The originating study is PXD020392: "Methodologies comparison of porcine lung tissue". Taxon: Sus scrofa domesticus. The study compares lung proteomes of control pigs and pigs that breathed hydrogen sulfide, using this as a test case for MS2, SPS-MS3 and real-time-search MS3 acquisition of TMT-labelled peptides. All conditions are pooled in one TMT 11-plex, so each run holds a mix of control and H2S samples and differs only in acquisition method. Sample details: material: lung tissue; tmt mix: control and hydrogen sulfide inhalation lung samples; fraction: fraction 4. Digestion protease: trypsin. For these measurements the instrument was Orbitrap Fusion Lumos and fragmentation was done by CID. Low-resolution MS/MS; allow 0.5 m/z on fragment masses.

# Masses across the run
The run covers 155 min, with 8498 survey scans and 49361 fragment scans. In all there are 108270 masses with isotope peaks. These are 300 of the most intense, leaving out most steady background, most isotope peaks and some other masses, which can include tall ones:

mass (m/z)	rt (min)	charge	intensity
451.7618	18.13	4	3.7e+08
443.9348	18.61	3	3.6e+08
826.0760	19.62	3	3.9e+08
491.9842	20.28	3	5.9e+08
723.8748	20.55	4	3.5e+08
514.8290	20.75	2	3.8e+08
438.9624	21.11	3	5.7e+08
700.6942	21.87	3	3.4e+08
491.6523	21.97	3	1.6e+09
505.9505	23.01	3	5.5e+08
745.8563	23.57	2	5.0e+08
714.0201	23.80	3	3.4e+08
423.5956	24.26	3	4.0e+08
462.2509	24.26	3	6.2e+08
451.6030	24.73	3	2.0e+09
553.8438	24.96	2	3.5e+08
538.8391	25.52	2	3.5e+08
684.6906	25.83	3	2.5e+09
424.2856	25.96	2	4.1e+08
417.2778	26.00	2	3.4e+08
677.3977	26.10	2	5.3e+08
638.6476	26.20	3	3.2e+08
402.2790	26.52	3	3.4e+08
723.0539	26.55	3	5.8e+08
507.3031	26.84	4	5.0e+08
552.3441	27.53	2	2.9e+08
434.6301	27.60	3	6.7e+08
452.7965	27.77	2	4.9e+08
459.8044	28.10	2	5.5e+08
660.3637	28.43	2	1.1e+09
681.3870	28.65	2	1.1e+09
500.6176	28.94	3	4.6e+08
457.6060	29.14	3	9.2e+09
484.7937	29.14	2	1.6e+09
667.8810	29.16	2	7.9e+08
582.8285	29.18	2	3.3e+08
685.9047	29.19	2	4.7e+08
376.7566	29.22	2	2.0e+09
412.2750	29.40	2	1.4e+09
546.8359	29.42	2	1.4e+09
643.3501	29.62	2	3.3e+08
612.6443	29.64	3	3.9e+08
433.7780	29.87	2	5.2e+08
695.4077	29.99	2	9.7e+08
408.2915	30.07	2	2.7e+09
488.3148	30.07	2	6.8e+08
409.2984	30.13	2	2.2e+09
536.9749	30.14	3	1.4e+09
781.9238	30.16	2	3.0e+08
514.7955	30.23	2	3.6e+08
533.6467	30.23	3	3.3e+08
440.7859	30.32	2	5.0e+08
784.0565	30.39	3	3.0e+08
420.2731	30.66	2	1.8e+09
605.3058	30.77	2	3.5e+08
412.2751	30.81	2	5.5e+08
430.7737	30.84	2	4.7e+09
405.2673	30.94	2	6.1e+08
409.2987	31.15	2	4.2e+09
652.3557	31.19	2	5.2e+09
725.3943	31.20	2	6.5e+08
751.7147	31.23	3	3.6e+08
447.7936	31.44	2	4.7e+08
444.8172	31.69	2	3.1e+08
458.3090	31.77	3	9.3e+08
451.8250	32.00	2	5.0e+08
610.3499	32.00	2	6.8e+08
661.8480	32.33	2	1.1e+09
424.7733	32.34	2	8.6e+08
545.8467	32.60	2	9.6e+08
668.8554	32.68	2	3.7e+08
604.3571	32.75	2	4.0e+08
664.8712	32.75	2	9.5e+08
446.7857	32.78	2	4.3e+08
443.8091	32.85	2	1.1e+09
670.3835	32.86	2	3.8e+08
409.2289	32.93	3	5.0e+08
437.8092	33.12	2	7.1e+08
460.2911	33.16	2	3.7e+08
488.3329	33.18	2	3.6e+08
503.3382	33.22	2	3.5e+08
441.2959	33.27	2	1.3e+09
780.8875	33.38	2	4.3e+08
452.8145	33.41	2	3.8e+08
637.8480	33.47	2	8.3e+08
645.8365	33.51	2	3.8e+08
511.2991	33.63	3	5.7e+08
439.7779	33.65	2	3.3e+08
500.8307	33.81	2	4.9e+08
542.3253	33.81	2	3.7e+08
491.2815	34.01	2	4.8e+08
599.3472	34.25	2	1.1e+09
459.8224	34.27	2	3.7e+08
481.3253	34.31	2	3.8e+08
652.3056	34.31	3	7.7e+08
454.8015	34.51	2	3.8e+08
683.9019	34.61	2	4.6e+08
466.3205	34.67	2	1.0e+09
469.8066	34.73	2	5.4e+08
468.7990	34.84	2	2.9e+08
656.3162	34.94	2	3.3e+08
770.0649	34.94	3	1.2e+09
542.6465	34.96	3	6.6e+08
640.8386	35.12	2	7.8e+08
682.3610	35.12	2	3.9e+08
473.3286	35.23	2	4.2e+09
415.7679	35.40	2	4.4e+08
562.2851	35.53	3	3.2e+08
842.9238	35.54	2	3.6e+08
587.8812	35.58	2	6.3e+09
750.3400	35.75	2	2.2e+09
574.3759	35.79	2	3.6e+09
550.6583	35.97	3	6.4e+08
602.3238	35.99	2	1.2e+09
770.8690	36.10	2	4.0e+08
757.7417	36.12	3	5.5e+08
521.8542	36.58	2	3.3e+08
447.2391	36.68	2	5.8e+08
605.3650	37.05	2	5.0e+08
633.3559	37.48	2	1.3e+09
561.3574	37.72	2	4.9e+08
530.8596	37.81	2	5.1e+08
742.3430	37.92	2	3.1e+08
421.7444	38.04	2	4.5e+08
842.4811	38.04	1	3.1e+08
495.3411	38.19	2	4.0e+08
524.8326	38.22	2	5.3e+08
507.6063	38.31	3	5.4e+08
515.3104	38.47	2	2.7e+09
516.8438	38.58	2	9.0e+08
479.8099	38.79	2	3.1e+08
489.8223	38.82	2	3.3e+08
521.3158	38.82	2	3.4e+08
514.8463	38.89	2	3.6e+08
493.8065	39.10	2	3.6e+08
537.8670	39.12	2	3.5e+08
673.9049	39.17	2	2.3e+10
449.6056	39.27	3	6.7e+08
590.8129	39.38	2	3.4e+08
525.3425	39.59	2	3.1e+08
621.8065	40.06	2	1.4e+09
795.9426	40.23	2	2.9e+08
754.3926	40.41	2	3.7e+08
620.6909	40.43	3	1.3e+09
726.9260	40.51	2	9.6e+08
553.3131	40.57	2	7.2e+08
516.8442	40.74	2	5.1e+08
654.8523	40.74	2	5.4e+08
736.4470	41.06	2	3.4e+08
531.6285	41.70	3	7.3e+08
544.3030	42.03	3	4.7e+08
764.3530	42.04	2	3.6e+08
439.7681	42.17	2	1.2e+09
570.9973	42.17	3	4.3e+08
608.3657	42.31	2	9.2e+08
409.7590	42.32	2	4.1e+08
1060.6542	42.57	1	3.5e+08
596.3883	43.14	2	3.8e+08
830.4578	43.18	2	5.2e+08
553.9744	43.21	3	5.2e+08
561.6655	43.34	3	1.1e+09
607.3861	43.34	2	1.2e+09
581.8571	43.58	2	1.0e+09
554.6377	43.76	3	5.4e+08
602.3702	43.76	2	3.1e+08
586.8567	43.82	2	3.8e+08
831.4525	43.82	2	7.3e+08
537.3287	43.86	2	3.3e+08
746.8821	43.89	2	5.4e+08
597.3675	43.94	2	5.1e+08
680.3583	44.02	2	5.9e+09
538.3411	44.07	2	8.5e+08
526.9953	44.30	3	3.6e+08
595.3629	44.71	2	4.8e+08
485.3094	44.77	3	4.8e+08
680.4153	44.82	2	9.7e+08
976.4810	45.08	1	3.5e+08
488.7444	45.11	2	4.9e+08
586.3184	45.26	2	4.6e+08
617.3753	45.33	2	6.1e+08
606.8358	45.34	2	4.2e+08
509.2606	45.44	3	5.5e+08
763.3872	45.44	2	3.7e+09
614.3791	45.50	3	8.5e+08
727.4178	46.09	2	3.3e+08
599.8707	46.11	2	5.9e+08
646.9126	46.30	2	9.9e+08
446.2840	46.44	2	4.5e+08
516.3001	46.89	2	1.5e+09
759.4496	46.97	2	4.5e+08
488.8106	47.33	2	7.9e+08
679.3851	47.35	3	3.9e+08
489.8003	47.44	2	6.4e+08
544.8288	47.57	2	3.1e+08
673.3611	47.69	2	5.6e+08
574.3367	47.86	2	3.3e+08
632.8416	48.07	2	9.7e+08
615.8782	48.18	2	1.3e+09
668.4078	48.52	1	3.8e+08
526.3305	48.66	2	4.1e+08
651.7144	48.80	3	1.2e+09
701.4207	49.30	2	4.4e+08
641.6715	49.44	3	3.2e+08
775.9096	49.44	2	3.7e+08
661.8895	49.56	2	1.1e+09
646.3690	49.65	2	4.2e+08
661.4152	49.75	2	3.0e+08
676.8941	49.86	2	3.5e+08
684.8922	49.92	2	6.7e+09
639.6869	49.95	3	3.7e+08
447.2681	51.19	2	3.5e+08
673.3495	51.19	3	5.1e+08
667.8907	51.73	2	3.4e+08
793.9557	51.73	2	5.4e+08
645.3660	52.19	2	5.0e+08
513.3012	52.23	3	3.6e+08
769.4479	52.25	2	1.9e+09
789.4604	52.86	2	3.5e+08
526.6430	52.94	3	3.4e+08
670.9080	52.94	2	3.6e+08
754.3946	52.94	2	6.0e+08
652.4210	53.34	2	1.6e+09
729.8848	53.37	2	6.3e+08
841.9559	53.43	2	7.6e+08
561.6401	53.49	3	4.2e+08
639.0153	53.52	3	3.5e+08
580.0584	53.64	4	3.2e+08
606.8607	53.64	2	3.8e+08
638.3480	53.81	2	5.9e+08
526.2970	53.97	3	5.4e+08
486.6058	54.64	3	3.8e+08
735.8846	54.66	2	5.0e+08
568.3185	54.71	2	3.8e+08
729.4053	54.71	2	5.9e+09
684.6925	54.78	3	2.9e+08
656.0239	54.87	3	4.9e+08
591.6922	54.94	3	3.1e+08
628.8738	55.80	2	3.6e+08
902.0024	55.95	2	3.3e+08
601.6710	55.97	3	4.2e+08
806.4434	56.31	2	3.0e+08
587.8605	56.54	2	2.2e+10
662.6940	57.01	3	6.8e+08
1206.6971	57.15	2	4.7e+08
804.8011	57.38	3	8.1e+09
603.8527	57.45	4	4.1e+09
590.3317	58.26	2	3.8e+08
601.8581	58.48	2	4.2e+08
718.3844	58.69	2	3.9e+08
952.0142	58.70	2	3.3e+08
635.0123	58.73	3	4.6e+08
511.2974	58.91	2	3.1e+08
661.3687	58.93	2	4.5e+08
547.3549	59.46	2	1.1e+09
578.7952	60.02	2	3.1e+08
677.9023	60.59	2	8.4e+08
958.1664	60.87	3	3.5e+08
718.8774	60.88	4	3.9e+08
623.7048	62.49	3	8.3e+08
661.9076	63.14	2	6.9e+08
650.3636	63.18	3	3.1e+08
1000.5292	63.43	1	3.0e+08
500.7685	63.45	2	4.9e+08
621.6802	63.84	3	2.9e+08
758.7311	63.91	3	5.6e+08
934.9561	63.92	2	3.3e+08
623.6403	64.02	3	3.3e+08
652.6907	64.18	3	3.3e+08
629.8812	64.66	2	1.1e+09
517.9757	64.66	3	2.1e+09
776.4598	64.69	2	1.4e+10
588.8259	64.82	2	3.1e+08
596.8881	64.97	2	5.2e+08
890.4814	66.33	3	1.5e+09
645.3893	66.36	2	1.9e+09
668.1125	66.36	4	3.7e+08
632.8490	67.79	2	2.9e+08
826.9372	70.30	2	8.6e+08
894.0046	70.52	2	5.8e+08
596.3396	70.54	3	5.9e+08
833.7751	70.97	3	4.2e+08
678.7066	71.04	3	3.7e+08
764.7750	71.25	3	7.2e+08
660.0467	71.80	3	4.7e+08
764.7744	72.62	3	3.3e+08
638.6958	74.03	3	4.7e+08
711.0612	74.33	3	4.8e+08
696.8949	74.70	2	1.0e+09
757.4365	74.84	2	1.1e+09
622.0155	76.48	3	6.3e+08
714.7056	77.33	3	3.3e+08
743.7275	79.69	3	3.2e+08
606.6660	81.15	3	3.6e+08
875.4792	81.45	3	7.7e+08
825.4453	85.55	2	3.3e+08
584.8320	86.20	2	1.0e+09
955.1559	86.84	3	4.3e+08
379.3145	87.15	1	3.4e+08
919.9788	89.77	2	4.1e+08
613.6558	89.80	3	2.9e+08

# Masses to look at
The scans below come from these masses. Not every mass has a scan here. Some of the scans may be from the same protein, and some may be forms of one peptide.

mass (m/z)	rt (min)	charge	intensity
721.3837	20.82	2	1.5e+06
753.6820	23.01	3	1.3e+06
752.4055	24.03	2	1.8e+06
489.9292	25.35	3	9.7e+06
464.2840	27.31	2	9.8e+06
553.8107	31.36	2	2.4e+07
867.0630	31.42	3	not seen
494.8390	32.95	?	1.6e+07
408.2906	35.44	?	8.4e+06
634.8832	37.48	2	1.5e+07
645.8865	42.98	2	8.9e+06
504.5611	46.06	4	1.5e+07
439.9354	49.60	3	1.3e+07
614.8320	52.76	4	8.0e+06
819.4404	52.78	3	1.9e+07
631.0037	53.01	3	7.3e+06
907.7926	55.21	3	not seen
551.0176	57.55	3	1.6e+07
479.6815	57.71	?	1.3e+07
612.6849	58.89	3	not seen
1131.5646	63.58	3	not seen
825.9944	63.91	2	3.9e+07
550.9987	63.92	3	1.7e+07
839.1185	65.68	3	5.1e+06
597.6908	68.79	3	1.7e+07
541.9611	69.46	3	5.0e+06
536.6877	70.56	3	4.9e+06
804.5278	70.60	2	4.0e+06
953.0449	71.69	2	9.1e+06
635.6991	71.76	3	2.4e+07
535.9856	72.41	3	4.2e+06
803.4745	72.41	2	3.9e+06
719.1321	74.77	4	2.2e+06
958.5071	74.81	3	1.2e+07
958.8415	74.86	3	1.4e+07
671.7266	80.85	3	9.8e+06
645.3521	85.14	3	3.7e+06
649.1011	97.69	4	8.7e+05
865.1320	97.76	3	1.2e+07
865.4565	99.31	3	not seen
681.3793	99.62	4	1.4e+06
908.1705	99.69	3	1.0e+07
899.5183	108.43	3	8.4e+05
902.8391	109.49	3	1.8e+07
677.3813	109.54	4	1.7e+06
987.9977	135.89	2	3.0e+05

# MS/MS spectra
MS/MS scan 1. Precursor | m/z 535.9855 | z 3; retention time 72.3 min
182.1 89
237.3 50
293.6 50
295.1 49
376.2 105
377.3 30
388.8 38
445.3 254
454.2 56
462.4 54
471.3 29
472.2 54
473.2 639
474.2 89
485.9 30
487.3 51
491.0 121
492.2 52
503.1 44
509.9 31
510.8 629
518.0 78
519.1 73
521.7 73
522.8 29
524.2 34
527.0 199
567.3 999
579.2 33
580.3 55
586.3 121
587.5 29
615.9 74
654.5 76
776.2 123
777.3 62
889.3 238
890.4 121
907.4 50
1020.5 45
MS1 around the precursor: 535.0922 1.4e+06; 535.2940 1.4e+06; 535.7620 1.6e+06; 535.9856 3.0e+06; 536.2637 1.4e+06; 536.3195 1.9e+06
Plausible peptides:
1. [TMT6plex]-AAFAADMILPK[TMT6plex] (99%)
Peaks accounted for: 237.3 [y2(2+)]; 376.2 [y1]; 377.3 [y1 13C]; 388.8 [b6(2+)]; 445.3 [b7-H2O(2+)]; 454.2 [b7(2+)]; 473.2 [y2]; 474.2 [y2 13C]; 491.0 [a3]; 510.8 [b8(2+)]; 567.3 [b9(2+)]; 586.3 [y3]; 587.5 [y3 13C]; 615.9 [b10(2+)]; 776.2 [b6]; 777.3 [b6 13C]; 889.3 [b7-H2O]; 890.4 [b7-H2O 13C]; 907.4 [b7]; 1020.5 [b8]

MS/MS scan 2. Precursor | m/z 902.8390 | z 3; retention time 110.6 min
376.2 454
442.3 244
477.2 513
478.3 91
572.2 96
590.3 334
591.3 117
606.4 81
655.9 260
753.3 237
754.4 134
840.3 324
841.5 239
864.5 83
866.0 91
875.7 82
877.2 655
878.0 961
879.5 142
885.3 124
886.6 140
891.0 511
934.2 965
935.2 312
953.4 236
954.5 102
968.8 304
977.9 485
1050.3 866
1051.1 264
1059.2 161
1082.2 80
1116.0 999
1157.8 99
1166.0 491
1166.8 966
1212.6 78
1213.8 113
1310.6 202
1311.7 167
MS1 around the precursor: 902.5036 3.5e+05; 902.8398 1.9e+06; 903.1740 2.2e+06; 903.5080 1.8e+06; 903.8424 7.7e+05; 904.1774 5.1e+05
Plausible peptides:
1. [TMT6plex]-LVPDMTPEVVSEQVISYLTK[TMT6plex] (99%)
Peaks accounted for: 376.2 [y1]; 442.3 [b2]; 477.2 [y2]; 478.3 [y2 13C]; 590.3 [y3]; 591.3 [y3 13C]; 606.4 [b9(2+)]; 655.9 [b10(2+)]; 753.3 [y4]; 754.4 [y4 13C]; 840.3 [y5]; 877.2 [b14(2+)]; 934.2 [b15(2+)]; 953.4 [y6]; 954.5 [y6 13C]; 977.9 [b16(2+)]; 1059.2 [b17(2+)]; 1116.0 [b18(2+)]; 1166.0 [b19(2+)]; 1310.6 [b10]; 1311.7 [b10 13C]

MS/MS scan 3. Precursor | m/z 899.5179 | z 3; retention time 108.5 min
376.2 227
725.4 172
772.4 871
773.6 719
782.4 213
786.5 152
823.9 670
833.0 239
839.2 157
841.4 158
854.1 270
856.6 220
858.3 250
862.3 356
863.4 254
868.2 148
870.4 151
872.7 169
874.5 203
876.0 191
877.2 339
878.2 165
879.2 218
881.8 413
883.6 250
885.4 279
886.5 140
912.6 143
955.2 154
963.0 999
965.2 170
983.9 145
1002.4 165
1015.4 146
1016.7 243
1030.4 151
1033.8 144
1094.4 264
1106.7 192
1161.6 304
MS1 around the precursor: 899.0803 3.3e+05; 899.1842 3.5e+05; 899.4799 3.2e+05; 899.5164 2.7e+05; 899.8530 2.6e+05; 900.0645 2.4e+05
Plausible peptides:
1. [TMT6plex]-YIQVEPVLDYLTFLPAEVK[TMT6plex] isolated at M+1 (60%)
Peaks accounted for: 376.2 [y1]; 725.4 [b10(2+)]; 772.4 [y5]; 782.4 [b11(2+)]; 862.3 [b5]; 863.4 [b5 13C]; 885.4 [y6]; 886.5 [y6 13C]; 963.0 [b14(2+)]

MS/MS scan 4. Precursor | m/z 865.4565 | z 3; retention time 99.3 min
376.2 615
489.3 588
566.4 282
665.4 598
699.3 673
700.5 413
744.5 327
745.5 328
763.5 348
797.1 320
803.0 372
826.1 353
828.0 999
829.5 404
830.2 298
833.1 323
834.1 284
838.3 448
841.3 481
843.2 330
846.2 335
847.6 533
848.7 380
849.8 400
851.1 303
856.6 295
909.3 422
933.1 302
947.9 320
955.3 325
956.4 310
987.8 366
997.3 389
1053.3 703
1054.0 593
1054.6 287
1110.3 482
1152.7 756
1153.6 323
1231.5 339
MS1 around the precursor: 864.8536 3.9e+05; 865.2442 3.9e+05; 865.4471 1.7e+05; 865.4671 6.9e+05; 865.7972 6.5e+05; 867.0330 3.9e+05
Plausible peptides: not identified

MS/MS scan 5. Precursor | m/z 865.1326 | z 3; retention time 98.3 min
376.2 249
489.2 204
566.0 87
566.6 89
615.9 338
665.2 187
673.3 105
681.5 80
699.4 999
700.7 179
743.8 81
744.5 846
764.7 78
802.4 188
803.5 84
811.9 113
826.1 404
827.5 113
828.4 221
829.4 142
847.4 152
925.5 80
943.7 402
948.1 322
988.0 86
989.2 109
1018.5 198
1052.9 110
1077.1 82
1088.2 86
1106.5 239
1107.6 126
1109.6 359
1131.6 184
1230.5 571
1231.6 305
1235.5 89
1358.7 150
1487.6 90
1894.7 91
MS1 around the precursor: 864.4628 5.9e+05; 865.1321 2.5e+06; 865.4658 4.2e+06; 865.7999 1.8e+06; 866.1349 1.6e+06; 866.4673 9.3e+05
Plausible peptides:
1. [TMT6plex]-NVDMLSELVQEYDEPILK[TMT6plex] (99%)
Peaks accounted for: 376.2 [y1]; 489.2 [y2]; 615.9 [b9(2+)]; 673.3 [y9-H2O(2+)]; 681.5 [y4-H2O]; 699.4 [y4]; 744.5 [b11(2+)]; 802.4 [b5]; 803.5 [b5 13C]; 826.1 [b12(2+)]; 828.4 [y5]; 829.4 [y5 13C]; 925.5 [y6-H2O]; 943.7 [y6]; 948.1 [b14(2+)]; 1018.5 [b7 or y15(2+)]; 1052.9 [b16(2+)]; 1106.5 [y7]; 1107.6 [y7 13C]; 1109.6 [b17(2+)]; 1131.6 [b8]; 1230.5 [b9]; 1231.6 [b9 13C]; 1235.5 [y8]; 1358.7 [b10]; 1487.6 [b11]; 1894.7 [b14]

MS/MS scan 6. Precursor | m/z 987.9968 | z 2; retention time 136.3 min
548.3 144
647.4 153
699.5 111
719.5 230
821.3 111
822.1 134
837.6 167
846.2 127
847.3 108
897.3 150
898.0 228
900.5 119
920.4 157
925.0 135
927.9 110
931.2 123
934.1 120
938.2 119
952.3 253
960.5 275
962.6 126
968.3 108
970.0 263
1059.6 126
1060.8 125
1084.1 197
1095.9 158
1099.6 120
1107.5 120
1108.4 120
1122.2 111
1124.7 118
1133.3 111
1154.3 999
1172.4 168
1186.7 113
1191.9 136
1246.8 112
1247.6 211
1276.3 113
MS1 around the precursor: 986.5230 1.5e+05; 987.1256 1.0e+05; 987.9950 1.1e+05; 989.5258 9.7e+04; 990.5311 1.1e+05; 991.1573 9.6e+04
Plausible peptides: no confident match

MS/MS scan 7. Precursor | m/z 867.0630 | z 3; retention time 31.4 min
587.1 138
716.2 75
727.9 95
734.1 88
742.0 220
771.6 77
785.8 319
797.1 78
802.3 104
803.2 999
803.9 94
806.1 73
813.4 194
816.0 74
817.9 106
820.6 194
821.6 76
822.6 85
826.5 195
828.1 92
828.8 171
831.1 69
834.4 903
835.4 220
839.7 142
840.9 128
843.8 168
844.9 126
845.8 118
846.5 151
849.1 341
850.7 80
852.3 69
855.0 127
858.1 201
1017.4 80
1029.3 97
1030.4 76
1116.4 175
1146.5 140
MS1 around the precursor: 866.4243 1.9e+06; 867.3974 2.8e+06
Plausible peptides:
1. [TMT6plex]-DEGGSPEGASPSTASEM[Oxidation]EEEK[TMT6plex] isolated at M+1 (40%)
Peaks accounted for: 727.9 [b14-H2O(2+)]; 742.0 [y11(2+)]; 785.8 [y12(2+)]; 849.1 [y14(2+)]; 1029.3 [b9]; 1030.4 [b9 13C]; 1116.4 [b10]

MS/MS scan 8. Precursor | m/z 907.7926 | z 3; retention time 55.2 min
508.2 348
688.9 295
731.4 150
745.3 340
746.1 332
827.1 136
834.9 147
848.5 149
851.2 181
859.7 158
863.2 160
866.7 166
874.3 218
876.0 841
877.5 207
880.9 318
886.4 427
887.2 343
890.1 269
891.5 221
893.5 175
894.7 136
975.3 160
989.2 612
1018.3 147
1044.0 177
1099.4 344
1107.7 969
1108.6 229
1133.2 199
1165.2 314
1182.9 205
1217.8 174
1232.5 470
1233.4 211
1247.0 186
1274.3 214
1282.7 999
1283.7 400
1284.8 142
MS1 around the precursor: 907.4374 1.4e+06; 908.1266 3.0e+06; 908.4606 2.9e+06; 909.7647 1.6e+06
Plausible peptides:
1. [TMT6plex]-YDQTIRPIC[Carbamidomethyl]LPC[Carbamidomethyl]TEGSNQALR (99%)
Peaks accounted for: 508.2 [b2]; 688.9 [b9(2+)]; 745.3 [y7]; 874.3 [y8]; 975.3 [y9]; 989.2 [b14(2+)]; 1044.0 [y18(2+)]; 1107.7 [y19(2+)]; 1165.2 [y20(2+)]; 1217.8 [b19(2+)]; 1232.5 [y11]; 1233.4 [y11 13C]; 1274.3 [b20(2+)]

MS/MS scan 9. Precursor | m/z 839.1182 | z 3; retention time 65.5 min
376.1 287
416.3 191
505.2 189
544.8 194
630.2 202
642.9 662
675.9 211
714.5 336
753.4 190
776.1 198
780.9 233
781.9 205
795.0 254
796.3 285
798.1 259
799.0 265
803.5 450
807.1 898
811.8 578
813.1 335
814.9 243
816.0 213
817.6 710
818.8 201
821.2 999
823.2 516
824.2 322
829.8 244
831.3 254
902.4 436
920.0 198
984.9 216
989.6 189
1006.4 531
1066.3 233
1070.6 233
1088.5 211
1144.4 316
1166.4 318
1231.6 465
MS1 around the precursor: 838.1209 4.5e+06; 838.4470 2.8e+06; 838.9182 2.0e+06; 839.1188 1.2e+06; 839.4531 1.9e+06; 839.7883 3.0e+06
Plausible peptides:
1. [TMT6plex]-TTVVNDN[Deamidated]GLSPVWAPTQEK[TMT6plex] (75%)
2. [TMT6plex]-TTVVN[Deamidated]DNGLSPVWAPTQEK[TMT6plex] (10%)
Fragments explained for the first candidate: 376.1 [y1]; 416.3 [y5(2+)]; 505.2 [y2]; 544.8 [y7(2+)]; 630.2 [b4]; 642.9 [y9(2+)]; 714.5 [b12(2+)]; 807.1 [b13(2+)]; 831.3 [y5]; 902.4 [y6]; 1006.4 [b17(2+)]; 1070.6 [b18(2+)]; 1088.5 [y7]; 1144.4 [b9]; 1231.6 [b10]

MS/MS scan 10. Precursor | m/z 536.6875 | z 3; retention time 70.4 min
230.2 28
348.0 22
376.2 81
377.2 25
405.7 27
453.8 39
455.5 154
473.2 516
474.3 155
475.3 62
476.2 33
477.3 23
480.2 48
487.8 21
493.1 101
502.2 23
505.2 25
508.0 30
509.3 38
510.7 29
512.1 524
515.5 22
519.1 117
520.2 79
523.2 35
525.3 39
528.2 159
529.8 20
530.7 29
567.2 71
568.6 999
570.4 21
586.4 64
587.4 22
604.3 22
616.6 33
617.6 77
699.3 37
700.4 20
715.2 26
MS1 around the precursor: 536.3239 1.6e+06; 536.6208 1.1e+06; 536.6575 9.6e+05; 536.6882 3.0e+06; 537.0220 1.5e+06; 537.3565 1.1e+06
Plausible peptides:
1. [TMT6plex]-IVPEAAVIIPK[TMT6plex] (90%)
Peaks accounted for: 376.2 [y1]; 377.2 [y1 13C]; 455.5 [b7(2+)]; 473.2 [y2]; 474.3 [y2 13C]; 512.1 [b8(2+)]; 568.6 [b9(2+)]; 586.4 [y3]; 587.4 [y3 13C]; 699.3 [y4]; 700.4 [y4 13C]

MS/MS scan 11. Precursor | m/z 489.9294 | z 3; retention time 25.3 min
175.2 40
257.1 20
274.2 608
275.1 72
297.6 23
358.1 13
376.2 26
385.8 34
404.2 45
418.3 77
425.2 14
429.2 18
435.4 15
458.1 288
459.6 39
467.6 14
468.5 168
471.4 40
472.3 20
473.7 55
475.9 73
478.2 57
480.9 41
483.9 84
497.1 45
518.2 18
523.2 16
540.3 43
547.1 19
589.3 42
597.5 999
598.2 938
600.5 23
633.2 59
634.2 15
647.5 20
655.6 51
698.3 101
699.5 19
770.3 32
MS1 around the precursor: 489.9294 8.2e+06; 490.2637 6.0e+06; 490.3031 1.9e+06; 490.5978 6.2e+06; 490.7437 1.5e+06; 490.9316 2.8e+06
Plausible peptides:
1. [TMT6plex]-QIQVHDEDVR (99%)
Peaks accounted for: 175.2 [y1]; 257.1 [y2-NH3]; 274.2 [y2]; 385.8 [y6(2+)]; 418.3 [b5(2+)]; 471.4 [b2]; 475.9 [b6(2+)]; 483.9 [precursor-H2O(3+)]; 540.3 [b7(2+)]; 597.5 [b8(2+)]; 633.2 [y5]; 634.2 [y5 13C]; 647.5 [b9(2+)]; 698.3 [b4]; 699.5 [b4 13C]; 770.3 [y6]

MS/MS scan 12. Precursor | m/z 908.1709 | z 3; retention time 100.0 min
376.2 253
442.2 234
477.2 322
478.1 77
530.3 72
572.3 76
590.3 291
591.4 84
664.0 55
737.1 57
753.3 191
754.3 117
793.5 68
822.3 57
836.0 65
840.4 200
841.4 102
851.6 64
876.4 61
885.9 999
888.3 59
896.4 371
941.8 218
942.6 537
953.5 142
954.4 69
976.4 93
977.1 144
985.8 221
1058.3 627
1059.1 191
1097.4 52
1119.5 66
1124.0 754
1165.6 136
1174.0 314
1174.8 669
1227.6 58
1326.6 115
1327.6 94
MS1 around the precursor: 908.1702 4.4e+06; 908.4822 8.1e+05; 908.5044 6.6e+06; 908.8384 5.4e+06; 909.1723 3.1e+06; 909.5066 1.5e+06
Compared with scan 2, this peptide measures about 16.00 Da heavier. Shared peaks include that scan's b2, y1, y2, y3, y4, y5 and y6. Moved by the same mass, divided by the ion's charge: that scan's b10 to 1326.6, b10(2+) to 664.0, b15(2+) to 941.8, b16(2+) to 985.8, b18(2+) to 1124.0.
Plausible peptides:
1. [TMT6plex]-LVPDM[Oxidation]TPEVVSEQVISYLTK[TMT6plex] (90%)
Peaks accounted for: 376.2 [y1]; 442.2 [b2]; 477.2 [y2]; 478.1 [y2 13C]; 572.3 [y3-H2O]; 590.3 [y3]; 591.4 [y3 13C]; 664.0 [b10(2+)]; 753.3 [y4]; 754.3 [y4 13C]; 822.3 [y5-H2O]; 836.0 [b13(2+)]; 840.4 [y5]; 841.4 [y5 13C]; 876.4 [b14-H2O(2+)]; 885.9 [b14(2+)]; 941.8 [b15(2+)]; 953.5 [y6]; 954.4 [y6 13C]; 976.4 [b16-H2O(2+)]; 985.8 [b16(2+)]; 1058.3 [b17-H2O(2+)]; 1124.0 [b18(2+)]; 1174.0 [b19(2+)]; 1227.6 [b9]; 1326.6 [b10]; 1327.6 [b10 13C]

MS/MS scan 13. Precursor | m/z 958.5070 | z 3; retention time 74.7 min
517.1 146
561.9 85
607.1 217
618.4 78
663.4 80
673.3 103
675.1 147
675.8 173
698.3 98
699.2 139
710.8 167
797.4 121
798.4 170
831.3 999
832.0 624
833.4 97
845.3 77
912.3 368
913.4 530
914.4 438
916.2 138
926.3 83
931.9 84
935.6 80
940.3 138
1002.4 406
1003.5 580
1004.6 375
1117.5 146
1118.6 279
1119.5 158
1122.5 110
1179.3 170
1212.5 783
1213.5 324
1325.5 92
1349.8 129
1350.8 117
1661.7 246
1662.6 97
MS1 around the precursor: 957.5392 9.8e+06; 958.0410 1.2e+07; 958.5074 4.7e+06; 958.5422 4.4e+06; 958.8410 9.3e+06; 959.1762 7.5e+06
Plausible peptides:
1. [TMT6plex]-FAFINSNVQVAQLPAQDQGVGEGVR (90%)
Peaks accounted for: 517.1 [y5]; 561.9 [b8(2+)]; 607.1 [y12(2+)]; 663.4 [y13(2+)]; 673.3 [y7]; 710.8 [b11(2+)]; 831.3 [b13(2+)]; 916.2 [y9]; 926.3 [y18(2+)]; 1122.5 [b8]; 1179.3 [b20(2+)]; 1212.5 [y12]; 1325.5 [y13]; 1349.8 [b24(2+) or b10]; 1661.7 [b13]; 1662.6 [b13 13C]

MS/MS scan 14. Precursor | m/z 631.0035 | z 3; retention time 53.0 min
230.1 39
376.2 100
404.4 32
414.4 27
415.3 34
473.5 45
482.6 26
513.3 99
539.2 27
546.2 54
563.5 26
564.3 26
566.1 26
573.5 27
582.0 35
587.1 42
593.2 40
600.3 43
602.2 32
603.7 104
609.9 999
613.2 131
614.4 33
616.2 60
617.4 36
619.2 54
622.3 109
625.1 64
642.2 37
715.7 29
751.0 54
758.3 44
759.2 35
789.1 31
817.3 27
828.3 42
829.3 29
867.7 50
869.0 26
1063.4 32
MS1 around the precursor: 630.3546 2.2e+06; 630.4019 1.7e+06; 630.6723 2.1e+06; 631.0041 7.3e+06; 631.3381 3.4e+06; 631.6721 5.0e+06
Plausible peptides:
1. [TMT6plex]-SLGLC[Carbamidomethyl]GM[Oxidation]VWEHK[TMT6plex] (99%)
Peaks accounted for: 376.2 [y1]; 513.3 [y2]; 566.1 [y7(2+)]; 600.3 [b4]; 616.2 [b9-H2O(2+)]; 642.2 [y3]; 758.3 [b11(2+)]; 817.3 [b6]; 828.3 [y4]; 829.3 [y4 13C]; 1063.4 [b8]

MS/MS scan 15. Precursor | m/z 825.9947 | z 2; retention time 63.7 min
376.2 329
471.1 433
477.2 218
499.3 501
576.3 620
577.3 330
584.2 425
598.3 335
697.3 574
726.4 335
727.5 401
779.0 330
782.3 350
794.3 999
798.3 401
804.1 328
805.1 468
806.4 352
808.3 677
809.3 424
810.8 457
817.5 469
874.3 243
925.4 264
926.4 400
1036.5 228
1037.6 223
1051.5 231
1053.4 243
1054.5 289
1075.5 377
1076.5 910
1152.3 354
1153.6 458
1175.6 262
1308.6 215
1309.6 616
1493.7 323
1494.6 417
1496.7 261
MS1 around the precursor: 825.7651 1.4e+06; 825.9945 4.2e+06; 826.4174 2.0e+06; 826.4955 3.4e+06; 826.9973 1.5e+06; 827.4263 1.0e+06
Plausible peptides:
1. [TMT6plex]-IGVVQFSDVTK[TMT6plex] (99%)
Peaks accounted for: 376.2 [y1]; 477.2 [y2]; 499.3 [b3]; 576.3 [y3]; 598.3 [b4]; 726.4 [b5]; 925.4 [y6]; 1036.5 [y7-NH3]; 1053.4 [y7]; 1075.5 [b8]; 1308.6 [y10]

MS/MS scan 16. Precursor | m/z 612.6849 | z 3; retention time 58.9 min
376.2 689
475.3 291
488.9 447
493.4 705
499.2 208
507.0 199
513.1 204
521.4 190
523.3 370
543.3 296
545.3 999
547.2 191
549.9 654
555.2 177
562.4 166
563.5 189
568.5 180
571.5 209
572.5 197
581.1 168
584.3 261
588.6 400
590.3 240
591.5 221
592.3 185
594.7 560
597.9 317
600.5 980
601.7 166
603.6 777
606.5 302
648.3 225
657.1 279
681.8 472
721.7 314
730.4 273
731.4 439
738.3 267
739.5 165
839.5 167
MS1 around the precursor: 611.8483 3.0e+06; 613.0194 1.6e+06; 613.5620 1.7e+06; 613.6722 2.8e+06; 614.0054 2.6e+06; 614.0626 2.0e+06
Plausible peptides:
1. [TMT6plex]-LHTEFQLNTFK[TMT6plex] (98%)
Peaks accounted for: 376.2 [y1]; 493.4 [b6(2+)]; 523.3 [y2]; 549.9 [b7(2+)]; 648.3 [b9-H2O(2+)]; 731.4 [b10(2+)]; 738.3 [y4]; 739.5 [y4 13C]; 839.5 [b5-H2O]

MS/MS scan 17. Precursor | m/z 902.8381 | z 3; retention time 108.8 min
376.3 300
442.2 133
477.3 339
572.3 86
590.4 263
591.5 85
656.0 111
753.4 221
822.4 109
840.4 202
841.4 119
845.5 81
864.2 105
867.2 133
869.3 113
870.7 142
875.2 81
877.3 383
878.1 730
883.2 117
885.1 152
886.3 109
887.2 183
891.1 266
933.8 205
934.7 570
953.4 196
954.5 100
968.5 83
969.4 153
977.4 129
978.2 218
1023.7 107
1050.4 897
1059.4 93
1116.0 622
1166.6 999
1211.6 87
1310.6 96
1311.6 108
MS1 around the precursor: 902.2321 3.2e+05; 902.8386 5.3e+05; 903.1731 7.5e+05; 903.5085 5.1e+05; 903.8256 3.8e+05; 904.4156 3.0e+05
Same precursor as scan 2, but 2 min earlier. The peaks in common include scan 2's b17(2+), b18(2+), y1, y2, y3, y4, y5 and y6.
Plausible peptides:
1. [TMT6plex]-LVPDMTPEVVSEQVISYLTK[TMT6plex] (99%)
Peaks accounted for: 376.3 [y1]; 442.2 [b2]; 477.3 [y2]; 572.3 [y3-H2O]; 590.4 [y3]; 591.5 [y3 13C]; 656.0 [b10(2+)]; 753.4 [y4]; 822.4 [y5-H2O]; 840.4 [y5]; 841.4 [y5 13C]; 877.3 [b14(2+)]; 953.4 [y6]; 954.5 [y6 13C]; 968.5 [b16-H2O(2+)]; 977.4 [b16(2+)]; 1059.4 [b17(2+)]; 1116.0 [b18(2+)]; 1166.6 [b19(2+)]; 1211.6 [b9]; 1310.6 [b10]

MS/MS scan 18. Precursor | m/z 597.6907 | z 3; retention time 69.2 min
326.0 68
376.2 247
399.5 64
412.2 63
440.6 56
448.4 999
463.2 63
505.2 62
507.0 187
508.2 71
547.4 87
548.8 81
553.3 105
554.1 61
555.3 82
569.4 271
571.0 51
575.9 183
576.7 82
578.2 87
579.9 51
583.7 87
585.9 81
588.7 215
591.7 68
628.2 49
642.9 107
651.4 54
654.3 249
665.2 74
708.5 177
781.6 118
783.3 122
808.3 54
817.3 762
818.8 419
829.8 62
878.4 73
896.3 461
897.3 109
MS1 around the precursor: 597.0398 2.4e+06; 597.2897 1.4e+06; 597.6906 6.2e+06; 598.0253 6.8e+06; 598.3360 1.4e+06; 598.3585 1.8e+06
Plausible peptides:
1. [TMT6plex]-ALRPLDIEFMK[TMT6plex] (98%)
Peaks accounted for: 376.2 [y1]; 448.4 [b6(2+)]; 507.0 [y2]; 553.3 [b3-NH3]; 569.4 [b8(2+)]; 591.7 [precursor-H2O(3+)]; 642.9 [b9(2+)]; 654.3 [y3]; 708.5 [b10(2+)]; 783.3 [y4]; 896.3 [y5]; 897.3 [y5 13C]

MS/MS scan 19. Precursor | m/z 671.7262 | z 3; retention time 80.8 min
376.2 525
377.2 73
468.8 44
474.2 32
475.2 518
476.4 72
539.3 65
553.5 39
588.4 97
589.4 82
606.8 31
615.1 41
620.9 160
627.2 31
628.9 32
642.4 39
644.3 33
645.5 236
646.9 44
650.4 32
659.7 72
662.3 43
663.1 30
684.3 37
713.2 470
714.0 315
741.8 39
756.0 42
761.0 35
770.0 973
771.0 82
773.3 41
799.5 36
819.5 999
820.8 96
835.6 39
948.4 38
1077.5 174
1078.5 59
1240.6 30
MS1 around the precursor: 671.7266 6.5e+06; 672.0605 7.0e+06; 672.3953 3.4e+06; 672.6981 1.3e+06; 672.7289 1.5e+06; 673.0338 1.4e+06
Plausible peptides:
1. [TMT6plex]-LLLDTYEYQGLVK[TMT6plex] (99%)
Peaks accounted for: 376.2 [y1]; 377.2 [y1 13C]; 468.8 [y6(2+)]; 475.2 [y2]; 476.4 [y2 13C]; 539.3 [b7(2+)]; 588.4 [y3]; 620.9 [b8(2+)]; 645.5 [y4]; 684.3 [b4]; 713.2 [b10(2+)]; 761.0 [b11-H2O(2+)]; 770.0 [b11(2+)]; 819.5 [b12(2+)]; 948.4 [b6]; 1077.5 [b7]; 1078.5 [b7 13C]; 1240.6 [b8]

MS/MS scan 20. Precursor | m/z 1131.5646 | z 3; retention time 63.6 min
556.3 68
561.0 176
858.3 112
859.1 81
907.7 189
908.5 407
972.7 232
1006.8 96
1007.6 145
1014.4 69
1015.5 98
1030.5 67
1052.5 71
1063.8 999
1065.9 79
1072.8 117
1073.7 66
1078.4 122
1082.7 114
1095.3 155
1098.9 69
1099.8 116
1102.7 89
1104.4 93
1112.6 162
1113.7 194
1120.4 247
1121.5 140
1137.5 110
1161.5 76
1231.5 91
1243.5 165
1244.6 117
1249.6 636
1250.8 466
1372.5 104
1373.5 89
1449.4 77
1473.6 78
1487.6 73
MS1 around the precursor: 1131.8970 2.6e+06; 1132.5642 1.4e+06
Plausible peptides:
1. [TMT6plex]-NVIAEQEVMETNQVESIEPSENETSK[TMT6plex] (90%)
Peaks accounted for: 556.3 [b3]; 561.0 [y8(2+)]; 858.3 [b13(2+)]; 907.7 [b14(2+)]; 972.7 [b15(2+)]; 1063.8 [b17-H2O(2+)]; 1072.8 [b17(2+)]; 1095.3 [b8-NH3]; 1112.6 [b8]; 1120.4 [y8]; 1121.5 [y8 13C]; 1137.5 [b18(2+)]; 1231.5 [y9-H2O]; 1243.5 [b9]; 1244.6 [b9 13C]; 1249.6 [y9]; 1372.5 [b10]; 1373.5 [b10 13C]; 1449.4 [y11]; 1473.6 [b11]

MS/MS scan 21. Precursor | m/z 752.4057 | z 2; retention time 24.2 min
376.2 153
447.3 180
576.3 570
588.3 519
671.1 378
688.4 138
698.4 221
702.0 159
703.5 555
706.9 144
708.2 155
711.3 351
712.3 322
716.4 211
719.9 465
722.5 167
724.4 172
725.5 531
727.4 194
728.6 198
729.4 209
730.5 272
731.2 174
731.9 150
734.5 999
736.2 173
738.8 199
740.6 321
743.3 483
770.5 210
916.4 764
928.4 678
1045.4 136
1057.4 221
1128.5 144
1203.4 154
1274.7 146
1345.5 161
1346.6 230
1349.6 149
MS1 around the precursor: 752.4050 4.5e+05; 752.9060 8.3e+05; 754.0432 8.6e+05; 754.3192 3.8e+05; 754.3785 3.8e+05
Plausible peptides:
1. [TMT6plex]-AGTEPQDEAK[TMT6plex] (99%)
Peaks accounted for: 376.2 [y1]; 447.3 [y2]; 576.3 [y3]; 588.3 [b4]; 743.3 [precursor-H2O(2+)]; 916.4 [y6]; 928.4 [b7]; 1045.4 [y7]; 1057.4 [b8]; 1128.5 [b9]; 1203.4 [y9]

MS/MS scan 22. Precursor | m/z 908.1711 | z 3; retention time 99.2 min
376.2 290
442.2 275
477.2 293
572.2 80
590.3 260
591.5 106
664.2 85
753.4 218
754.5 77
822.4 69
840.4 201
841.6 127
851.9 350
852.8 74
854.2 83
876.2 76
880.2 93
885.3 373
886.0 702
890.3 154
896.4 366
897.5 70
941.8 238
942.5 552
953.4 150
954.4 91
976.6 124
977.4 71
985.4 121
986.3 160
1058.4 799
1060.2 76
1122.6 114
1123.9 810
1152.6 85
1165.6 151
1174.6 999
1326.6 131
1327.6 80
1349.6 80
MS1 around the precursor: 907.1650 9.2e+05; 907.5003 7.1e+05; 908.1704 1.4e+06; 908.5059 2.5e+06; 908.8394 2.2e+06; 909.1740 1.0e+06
Same precursor as scan 12. Recurring here: scan 12's b16(2+), b18(2+), y1, y2, y3, y4, y5 and y6.
Plausible peptides:
1. [TMT6plex]-LVPDM[Oxidation]TPEVVSEQVISYLTK[TMT6plex] (90%)
Peaks accounted for: 376.2 [y1]; 442.2 [b2]; 477.2 [y2]; 572.2 [y3-H2O]; 590.3 [y3]; 664.2 [b10(2+)]; 753.4 [y4]; 754.5 [y4 13C]; 822.4 [y5-H2O]; 840.4 [y5]; 841.6 [y5 13C]; 876.2 [b14-H2O(2+)]; 885.3 [b14(2+)]; 941.8 [b15(2+)]; 953.4 [y6]; 954.4 [y6 13C]; 976.6 [b16-H2O(2+)]; 985.4 [b16(2+)]; 1123.9 [b18(2+)]; 1174.6 [b19(2+)]; 1326.6 [b10]; 1327.6 [b10 13C]

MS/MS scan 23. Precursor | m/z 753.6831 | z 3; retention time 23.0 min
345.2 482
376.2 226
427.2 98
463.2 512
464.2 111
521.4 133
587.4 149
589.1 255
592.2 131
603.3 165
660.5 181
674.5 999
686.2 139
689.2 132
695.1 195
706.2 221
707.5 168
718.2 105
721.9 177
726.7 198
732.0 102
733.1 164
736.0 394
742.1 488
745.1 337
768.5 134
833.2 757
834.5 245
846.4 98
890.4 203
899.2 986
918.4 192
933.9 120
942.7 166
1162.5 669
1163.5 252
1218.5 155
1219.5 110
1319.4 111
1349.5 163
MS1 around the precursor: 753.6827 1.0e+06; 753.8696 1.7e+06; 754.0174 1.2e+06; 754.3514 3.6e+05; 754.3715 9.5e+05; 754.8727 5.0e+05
Plausible peptides:
1. [TMT6plex]-QEETENEETSM[Oxidation]NESK[TMT6plex] (99%)
Peaks accounted for: 376.2 [y1]; 427.2 [y5(2+)]; 463.2 [y2]; 464.2 [y2 13C]; 521.4 [y7(2+)]; 592.2 [y3]; 660.5 [b9(2+)]; 689.2 [y4-NH3 or a4]; 706.2 [y4]; 707.5 [y10(2+)]; 768.5 [b11-H2O(2+)]; 834.5 [b12(2+)]; 846.4 [b5]; 899.2 [b13(2+)]; 1218.5 [b8]; 1219.5 [b8 13C]; 1319.4 [b9]

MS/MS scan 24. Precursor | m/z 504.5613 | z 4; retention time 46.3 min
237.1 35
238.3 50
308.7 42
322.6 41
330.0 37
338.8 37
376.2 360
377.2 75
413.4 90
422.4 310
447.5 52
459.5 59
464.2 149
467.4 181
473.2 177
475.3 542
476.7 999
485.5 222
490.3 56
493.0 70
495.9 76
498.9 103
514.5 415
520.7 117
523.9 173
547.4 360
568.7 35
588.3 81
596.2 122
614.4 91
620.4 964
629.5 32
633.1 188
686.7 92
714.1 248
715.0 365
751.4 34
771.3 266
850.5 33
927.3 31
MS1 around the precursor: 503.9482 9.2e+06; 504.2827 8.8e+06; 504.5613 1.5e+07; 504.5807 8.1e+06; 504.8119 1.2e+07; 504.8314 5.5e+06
Plausible peptides:
1. [TMT6plex]-THK[TMT6plex]PNLDYIVK[TMT6plex] (99%)
Peaks accounted for: 238.3 [y2(2+)]; 376.2 [y1]; 377.2 [y1 13C]; 413.4 [b3(2+)]; 422.4 [b7(3+)]; 475.3 [y2]; 476.7 [b8(3+)]; 490.3 [y6(2+)]; 514.5 [b9(3+)]; 547.4 [y7(2+)]; 588.3 [y3]; 596.2 [y8(2+)]; 633.1 [b7(2+)]; 714.1 [b8(2+)]; 751.4 [y4]; 771.3 [b9(2+)]

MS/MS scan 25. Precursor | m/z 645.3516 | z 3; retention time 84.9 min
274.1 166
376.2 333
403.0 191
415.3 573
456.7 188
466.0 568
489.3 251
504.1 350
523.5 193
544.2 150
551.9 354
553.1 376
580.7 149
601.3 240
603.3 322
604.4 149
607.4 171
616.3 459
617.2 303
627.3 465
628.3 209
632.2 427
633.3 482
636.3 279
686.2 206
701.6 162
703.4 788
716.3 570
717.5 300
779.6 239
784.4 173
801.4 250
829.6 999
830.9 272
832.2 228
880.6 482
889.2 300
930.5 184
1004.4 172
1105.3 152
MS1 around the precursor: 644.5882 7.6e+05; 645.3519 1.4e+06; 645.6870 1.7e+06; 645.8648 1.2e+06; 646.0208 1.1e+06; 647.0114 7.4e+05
Plausible peptides:
1. [TMT6plex]-FLILITDGEAQDDVR (99%)
Peaks accounted for: 274.1 [y2]; 504.1 [y4]; 523.5 [b7(2+)]; 544.2 [y10-H2O(2+)]; 551.9 [b8(2+)]; 553.1 [y10(2+)]; 603.3 [b3]; 604.4 [b3 13C]; 607.4 [b9-H2O(2+)]; 616.3 [b9(2+)]; 632.2 [y5]; 686.2 [y6-NH3]; 703.4 [y6]; 716.3 [b4 or b11(2+)]; 779.6 [y14(2+)]; 801.4 [a5]; 829.6 [b5]; 830.9 [b13(2+)]; 832.2 [y7]; 880.6 [b14(2+)]; 889.2 [y8]; 930.5 [b6]; 1004.4 [y9]; 1105.3 [y10]

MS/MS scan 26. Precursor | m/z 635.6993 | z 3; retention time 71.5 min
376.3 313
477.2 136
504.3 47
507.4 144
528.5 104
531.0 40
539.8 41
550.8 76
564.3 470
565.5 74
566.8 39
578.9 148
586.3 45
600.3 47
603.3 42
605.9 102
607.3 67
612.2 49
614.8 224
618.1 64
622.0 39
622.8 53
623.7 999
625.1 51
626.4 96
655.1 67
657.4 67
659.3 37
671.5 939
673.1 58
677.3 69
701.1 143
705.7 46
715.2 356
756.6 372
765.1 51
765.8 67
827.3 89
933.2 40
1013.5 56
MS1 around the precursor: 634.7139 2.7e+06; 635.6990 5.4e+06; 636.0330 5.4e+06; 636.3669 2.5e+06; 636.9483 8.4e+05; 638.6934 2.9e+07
Plausible peptides:
1. [TMT6plex]-LQNEIWSQISTK[TMT6plex] (99%)
Peaks accounted for: 376.3 [y1]; 477.2 [y2]; 507.4 [b6(2+)]; 539.8 [y7(2+)]; 550.8 [b7(2+)]; 564.3 [y3]; 565.5 [y3 13C]; 605.9 [b8-H2O(2+)]; 614.8 [b8(2+)]; 659.3 [y4-H2O]; 671.5 [b9(2+)]; 677.3 [y4]; 715.2 [b10(2+)]; 756.6 [b11-H2O(2+)]; 827.3 [b5]; 1013.5 [b6]

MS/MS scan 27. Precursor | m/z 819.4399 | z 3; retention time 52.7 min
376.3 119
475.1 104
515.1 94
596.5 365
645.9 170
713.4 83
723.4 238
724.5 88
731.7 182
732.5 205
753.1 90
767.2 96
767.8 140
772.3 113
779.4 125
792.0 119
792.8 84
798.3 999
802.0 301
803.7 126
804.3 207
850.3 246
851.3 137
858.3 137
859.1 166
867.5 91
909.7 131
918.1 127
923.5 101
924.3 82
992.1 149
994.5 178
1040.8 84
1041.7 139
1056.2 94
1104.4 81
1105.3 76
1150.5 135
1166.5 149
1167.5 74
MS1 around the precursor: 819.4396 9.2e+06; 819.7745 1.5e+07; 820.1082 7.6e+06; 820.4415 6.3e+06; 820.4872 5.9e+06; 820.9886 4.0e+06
Plausible peptides:
1. [TMT6plex]-VSVPTHPEDVGDASLTM[Oxidation]VK[TMT6plex] (99%)
Peaks accounted for: 376.3 [y1]; 475.1 [y2]; 515.1 [b3]; 596.5 [b9(2+)]; 645.9 [b10(2+)]; 713.4 [b5]; 723.4 [y4]; 724.5 [y4 13C]; 731.7 [b12(2+)]; 767.8 [b13(2+)]; 802.0 [b14-H2O(2+)]; 804.3 [y13(2+)]; 850.3 [b6]; 851.3 [b6 13C]; 858.3 [b15-H2O(2+)]; 867.5 [b15(2+)]; 918.1 [b16(2+)]; 923.5 [y6]; 994.5 [y7]; 1166.5 [y9]; 1167.5 [y9 13C]

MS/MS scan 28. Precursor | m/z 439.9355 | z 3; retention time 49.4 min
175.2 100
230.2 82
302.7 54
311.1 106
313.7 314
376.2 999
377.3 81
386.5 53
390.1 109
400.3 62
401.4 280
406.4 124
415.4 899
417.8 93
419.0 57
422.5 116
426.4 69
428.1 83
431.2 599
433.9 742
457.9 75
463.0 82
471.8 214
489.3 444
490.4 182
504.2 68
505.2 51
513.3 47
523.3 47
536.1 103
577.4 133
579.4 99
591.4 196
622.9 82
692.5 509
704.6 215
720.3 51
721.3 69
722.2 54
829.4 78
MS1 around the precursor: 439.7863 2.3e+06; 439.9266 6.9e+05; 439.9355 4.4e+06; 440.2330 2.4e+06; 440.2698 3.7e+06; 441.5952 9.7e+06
Plausible peptides:
1. [TMT6plex]-SIFDHIK[TMT6plex] (70%)
Peaks accounted for: 313.7 [y3(2+)]; 376.2 [y1]; 377.3 [y1 13C]; 406.4 [b5-H2O(2+)]; 415.4 [b5(2+)]; 433.9 [precursor-H2O(3+)]; 463.0 [b6-H2O(2+)]; 471.8 [b6(2+)]; 489.3 [y2]; 490.4 [y2 13C]; 577.4 [b3]; 692.5 [b4]; 829.4 [b5]

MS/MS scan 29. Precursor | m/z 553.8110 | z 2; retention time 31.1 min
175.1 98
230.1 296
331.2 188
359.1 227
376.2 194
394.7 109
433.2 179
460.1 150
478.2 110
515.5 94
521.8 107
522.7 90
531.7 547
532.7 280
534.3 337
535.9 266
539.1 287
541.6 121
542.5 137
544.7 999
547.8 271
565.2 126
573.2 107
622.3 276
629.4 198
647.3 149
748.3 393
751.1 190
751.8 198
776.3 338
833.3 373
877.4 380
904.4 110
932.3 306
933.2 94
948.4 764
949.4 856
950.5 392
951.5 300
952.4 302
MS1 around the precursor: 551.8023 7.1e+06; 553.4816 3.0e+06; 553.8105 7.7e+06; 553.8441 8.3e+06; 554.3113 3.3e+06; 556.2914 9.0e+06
Plausible peptides:
1. [TMT6plex]-TFSGPNVR (99%)
Peaks accounted for: 175.1 [y1]; 331.2 [b1]; 478.2 [b2]; 544.7 [precursor-H2O(2+)]; 565.2 [b3]; 622.3 [b4]; 629.4 [y6]; 776.3 [y7]; 833.3 [b6]; 904.4 [a7]; 932.3 [b7]; 933.2 [b7 13C]

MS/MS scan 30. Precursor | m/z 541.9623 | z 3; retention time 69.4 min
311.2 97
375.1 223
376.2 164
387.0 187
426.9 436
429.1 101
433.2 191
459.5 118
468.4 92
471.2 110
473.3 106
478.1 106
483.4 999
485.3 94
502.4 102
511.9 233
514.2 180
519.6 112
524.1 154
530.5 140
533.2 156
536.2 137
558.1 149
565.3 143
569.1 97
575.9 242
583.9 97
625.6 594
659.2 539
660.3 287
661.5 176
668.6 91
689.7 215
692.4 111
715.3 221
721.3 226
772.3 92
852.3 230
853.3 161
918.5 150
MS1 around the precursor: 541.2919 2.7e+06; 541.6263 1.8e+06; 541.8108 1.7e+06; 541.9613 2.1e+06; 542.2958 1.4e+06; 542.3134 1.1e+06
Plausible peptides:
1. [TMT6plex]-MLSQYLGNIAER (90%)
Peaks accounted for: 375.1 [y3]; 387.0 [y7(2+)]; 426.9 [b5(2+)]; 468.4 [y8(2+)]; 471.2 [y4-NH3]; 483.4 [b6(2+)]; 511.9 [b7(2+)]; 533.2 [a3]; 536.2 [precursor-H2O(3+)]; 569.1 [b8(2+)]; 575.9 [y10(2+)]; 625.6 [b9(2+)]; 659.2 [y6]; 660.3 [y6 13C]; 772.3 [y7]; 852.3 [b5]; 853.3 [b5 13C]

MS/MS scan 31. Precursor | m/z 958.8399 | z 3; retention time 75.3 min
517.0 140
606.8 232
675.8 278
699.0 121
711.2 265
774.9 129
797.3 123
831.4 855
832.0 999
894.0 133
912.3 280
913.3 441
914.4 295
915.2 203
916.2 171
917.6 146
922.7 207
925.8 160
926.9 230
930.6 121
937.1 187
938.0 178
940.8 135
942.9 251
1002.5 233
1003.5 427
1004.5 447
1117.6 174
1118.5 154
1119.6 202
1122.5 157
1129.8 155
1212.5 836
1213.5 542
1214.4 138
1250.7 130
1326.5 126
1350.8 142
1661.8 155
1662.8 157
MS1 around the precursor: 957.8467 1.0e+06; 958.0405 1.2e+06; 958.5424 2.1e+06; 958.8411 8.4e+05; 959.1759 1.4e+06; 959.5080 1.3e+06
Plausible peptides:
1. [TMT6plex]-FAFINSNVQVAQLPAQDQGVGEGVR isolated at M+1 (75%)
Peaks accounted for: 517.0 [y5]; 606.8 [y12(2+)]; 774.9 [b12(2+)]; 831.4 [b13(2+)]; 925.8 [y18(2+)]; 1122.5 [b8]; 1129.8 [b19(2+)]; 1212.5 [y12]; 1213.5 [y12 13C]; 1250.7 [b9]; 1661.8 [b13]; 1662.8 [b13 13C]

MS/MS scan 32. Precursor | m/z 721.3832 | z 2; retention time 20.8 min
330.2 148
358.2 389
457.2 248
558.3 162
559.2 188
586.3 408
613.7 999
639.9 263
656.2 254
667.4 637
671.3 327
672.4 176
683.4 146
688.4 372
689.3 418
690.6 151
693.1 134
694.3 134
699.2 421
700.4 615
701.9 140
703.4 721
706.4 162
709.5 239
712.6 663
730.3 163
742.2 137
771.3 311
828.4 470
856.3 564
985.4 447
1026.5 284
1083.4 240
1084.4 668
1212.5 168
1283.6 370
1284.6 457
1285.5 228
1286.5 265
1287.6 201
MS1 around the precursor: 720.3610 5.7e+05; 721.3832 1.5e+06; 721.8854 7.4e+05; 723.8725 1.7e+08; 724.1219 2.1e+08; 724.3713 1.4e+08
Plausible peptides:
1. [TMT6plex]-QVENAGPTGPSR (99%)
Peaks accounted for: 330.2 [a1]; 358.2 [b1]; 457.2 [b2]; 558.3 [a3]; 586.3 [b3]; 671.3 [y7]; 672.4 [y7 13C]; 683.4 [b4-NH3]; 700.4 [b4]; 712.6 [precursor-H2O(2+)]; 742.2 [y8]; 771.3 [b5]; 828.4 [b6]; 856.3 [y9]; 985.4 [y10]; 1026.5 [b8]; 1083.4 [b9]; 1084.4 [y11]

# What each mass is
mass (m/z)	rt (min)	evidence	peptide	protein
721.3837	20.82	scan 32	[TMT6plex]-QVENAGPTGPSR	Septin-9 isoform b (A0A480MI58)
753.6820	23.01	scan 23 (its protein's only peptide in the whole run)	[TMT6plex]-QEETENEETSM[Oxidation]NESK[TMT6plex]	LNPK (rests on one peptide)
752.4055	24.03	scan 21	[TMT6plex]-AGTEPQDEAK[TMT6plex]	Ran-specific GTPase-activating protein (A0A8D1A261)
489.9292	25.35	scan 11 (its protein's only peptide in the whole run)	[TMT6plex]-QIQVHDEDVR	Ras-related protein Rab-23 (F1RZV2) (rests on one peptide)
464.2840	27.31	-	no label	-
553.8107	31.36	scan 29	[TMT6plex]-TFSGPNVR	COL6A5
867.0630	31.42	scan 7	[TMT6plex]-DEGGSPEGASPSTASEM[Oxidation]EEEK[TMT6plex] isolated at M+1 (only a guess)	PNPLA6, if the peptide is right
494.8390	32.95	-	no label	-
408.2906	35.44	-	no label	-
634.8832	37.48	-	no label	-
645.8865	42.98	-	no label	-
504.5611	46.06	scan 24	[TMT6plex]-THK[TMT6plex]PNLDYIVK[TMT6plex]	COL6A5
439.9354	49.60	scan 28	[TMT6plex]-SIFDHIK[TMT6plex] (uncertain)	-
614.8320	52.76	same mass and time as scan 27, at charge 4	[TMT6plex]-VSVPTHPEDVGDASLTM[Oxidation]VK[TMT6plex]	VCAN
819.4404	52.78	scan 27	[TMT6plex]-VSVPTHPEDVGDASLTM[Oxidation]VK[TMT6plex]	VCAN
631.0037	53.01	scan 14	[TMT6plex]-SLGLC[Carbamidomethyl]GM[Oxidation]VWEHK[TMT6plex]	CFB
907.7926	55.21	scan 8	[TMT6plex]-YDQTIRPIC[Carbamidomethyl]LPC[Carbamidomethyl]TEGSNQALR	CFB
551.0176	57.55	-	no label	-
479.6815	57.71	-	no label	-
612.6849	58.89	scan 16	[TMT6plex]-LHTEFQLNTFK[TMT6plex]	COL6A5
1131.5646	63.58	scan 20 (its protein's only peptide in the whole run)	[TMT6plex]-NVIAEQEVMETNQVESIEPSENETSK[TMT6plex]	PNN (rests on one peptide)
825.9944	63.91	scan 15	[TMT6plex]-IGVVQFSDVTK[TMT6plex]	COL6A5
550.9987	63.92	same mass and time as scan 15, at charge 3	[TMT6plex]-IGVVQFSDVTK[TMT6plex]	COL6A5
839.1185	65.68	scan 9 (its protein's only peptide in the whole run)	[TMT6plex]-TTVVNDN[Deamidated]GLSPVWAPTQEK[TMT6plex] (site uncertain)	PLCG2 (rests on one peptide)
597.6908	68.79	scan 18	[TMT6plex]-ALRPLDIEFMK[TMT6plex]	Septin-9 isoform b (A0A480MI58)
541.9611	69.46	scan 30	[TMT6plex]-MLSQYLGNIAER	COL6A5
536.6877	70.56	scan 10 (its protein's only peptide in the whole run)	[TMT6plex]-IVPEAAVIIPK[TMT6plex]	APPL2 (rests on one peptide)
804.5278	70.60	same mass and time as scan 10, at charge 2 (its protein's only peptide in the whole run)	[TMT6plex]-IVPEAAVIIPK[TMT6plex]	APPL2 (rests on one peptide)
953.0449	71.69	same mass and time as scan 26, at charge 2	[TMT6plex]-LQNEIWSQISTK[TMT6plex]	COL6A5
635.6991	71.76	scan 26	[TMT6plex]-LQNEIWSQISTK[TMT6plex]	COL6A5
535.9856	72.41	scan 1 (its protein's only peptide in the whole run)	[TMT6plex]-AAFAADMILPK[TMT6plex]	CTSB (rests on one peptide)
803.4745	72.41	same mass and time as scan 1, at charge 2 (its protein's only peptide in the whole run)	[TMT6plex]-AAFAADMILPK[TMT6plex]	CTSB (rests on one peptide)
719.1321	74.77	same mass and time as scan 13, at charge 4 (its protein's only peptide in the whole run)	[TMT6plex]-FAFINSNVQVAQLPAQDQGVGEGVR	ELANE (rests on one peptide)
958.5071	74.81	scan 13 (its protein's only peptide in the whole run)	[TMT6plex]-FAFINSNVQVAQLPAQDQGVGEGVR	ELANE (rests on one peptide)
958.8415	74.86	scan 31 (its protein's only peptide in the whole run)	[TMT6plex]-FAFINSNVQVAQLPAQDQGVGEGVR isolated at M+1 (uncertain)	ELANE, if the peptide is right (rests on one peptide)
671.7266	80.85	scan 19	[TMT6plex]-LLLDTYEYQGLVK[TMT6plex]	CENP-V/GFA domain-containing protein (A0A4X1SS68)
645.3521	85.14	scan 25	[TMT6plex]-FLILITDGEAQDDVR	COL6A5
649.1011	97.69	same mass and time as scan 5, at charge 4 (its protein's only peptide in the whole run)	[TMT6plex]-NVDMLSELVQEYDEPILK[TMT6plex]	NAP1L4 (rests on one peptide)
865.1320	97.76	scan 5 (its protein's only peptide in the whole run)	[TMT6plex]-NVDMLSELVQEYDEPILK[TMT6plex]	NAP1L4 (rests on one peptide)
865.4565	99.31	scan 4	no label	-
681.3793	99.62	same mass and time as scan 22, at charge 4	[TMT6plex]-LVPDM[Oxidation]TPEVVSEQVISYLTK[TMT6plex]	CNDP2
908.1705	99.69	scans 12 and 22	[TMT6plex]-LVPDM[Oxidation]TPEVVSEQVISYLTK[TMT6plex]	CNDP2
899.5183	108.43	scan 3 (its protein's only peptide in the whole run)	[TMT6plex]-YIQVEPVLDYLTFLPAEVK[TMT6plex] isolated at M+1 (uncertain)	MDA5, if the peptide is right (rests on one peptide)
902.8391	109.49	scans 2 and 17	[TMT6plex]-LVPDMTPEVVSEQVISYLTK[TMT6plex]	CNDP2
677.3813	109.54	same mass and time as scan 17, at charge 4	[TMT6plex]-LVPDMTPEVVSEQVISYLTK[TMT6plex]	CNDP2
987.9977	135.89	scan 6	no label	-

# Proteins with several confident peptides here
- Scans 8 and 14: 2 peptides of Complement factor B (CFB, Q03710). These scans cover residues 474-485 and 588-608 of its 765 residues.
- Scans 15, 16, 24, 25, 26, 29 and 30: 7 peptides of Collagen alpha-5(VI) chain (COL6A5, A0A8D1H7U8). These scans cover residues 76-86, 408-419, 662-672, 726-740, 1366-1377, 1851-1858 and 2134-2144 of its 2593 residues.
- Scans 18 and 32: 2 peptides of Septin-9 isoform b (A0A480MI58). These scans cover residues 288-299 and 591-601 of its 756 residues.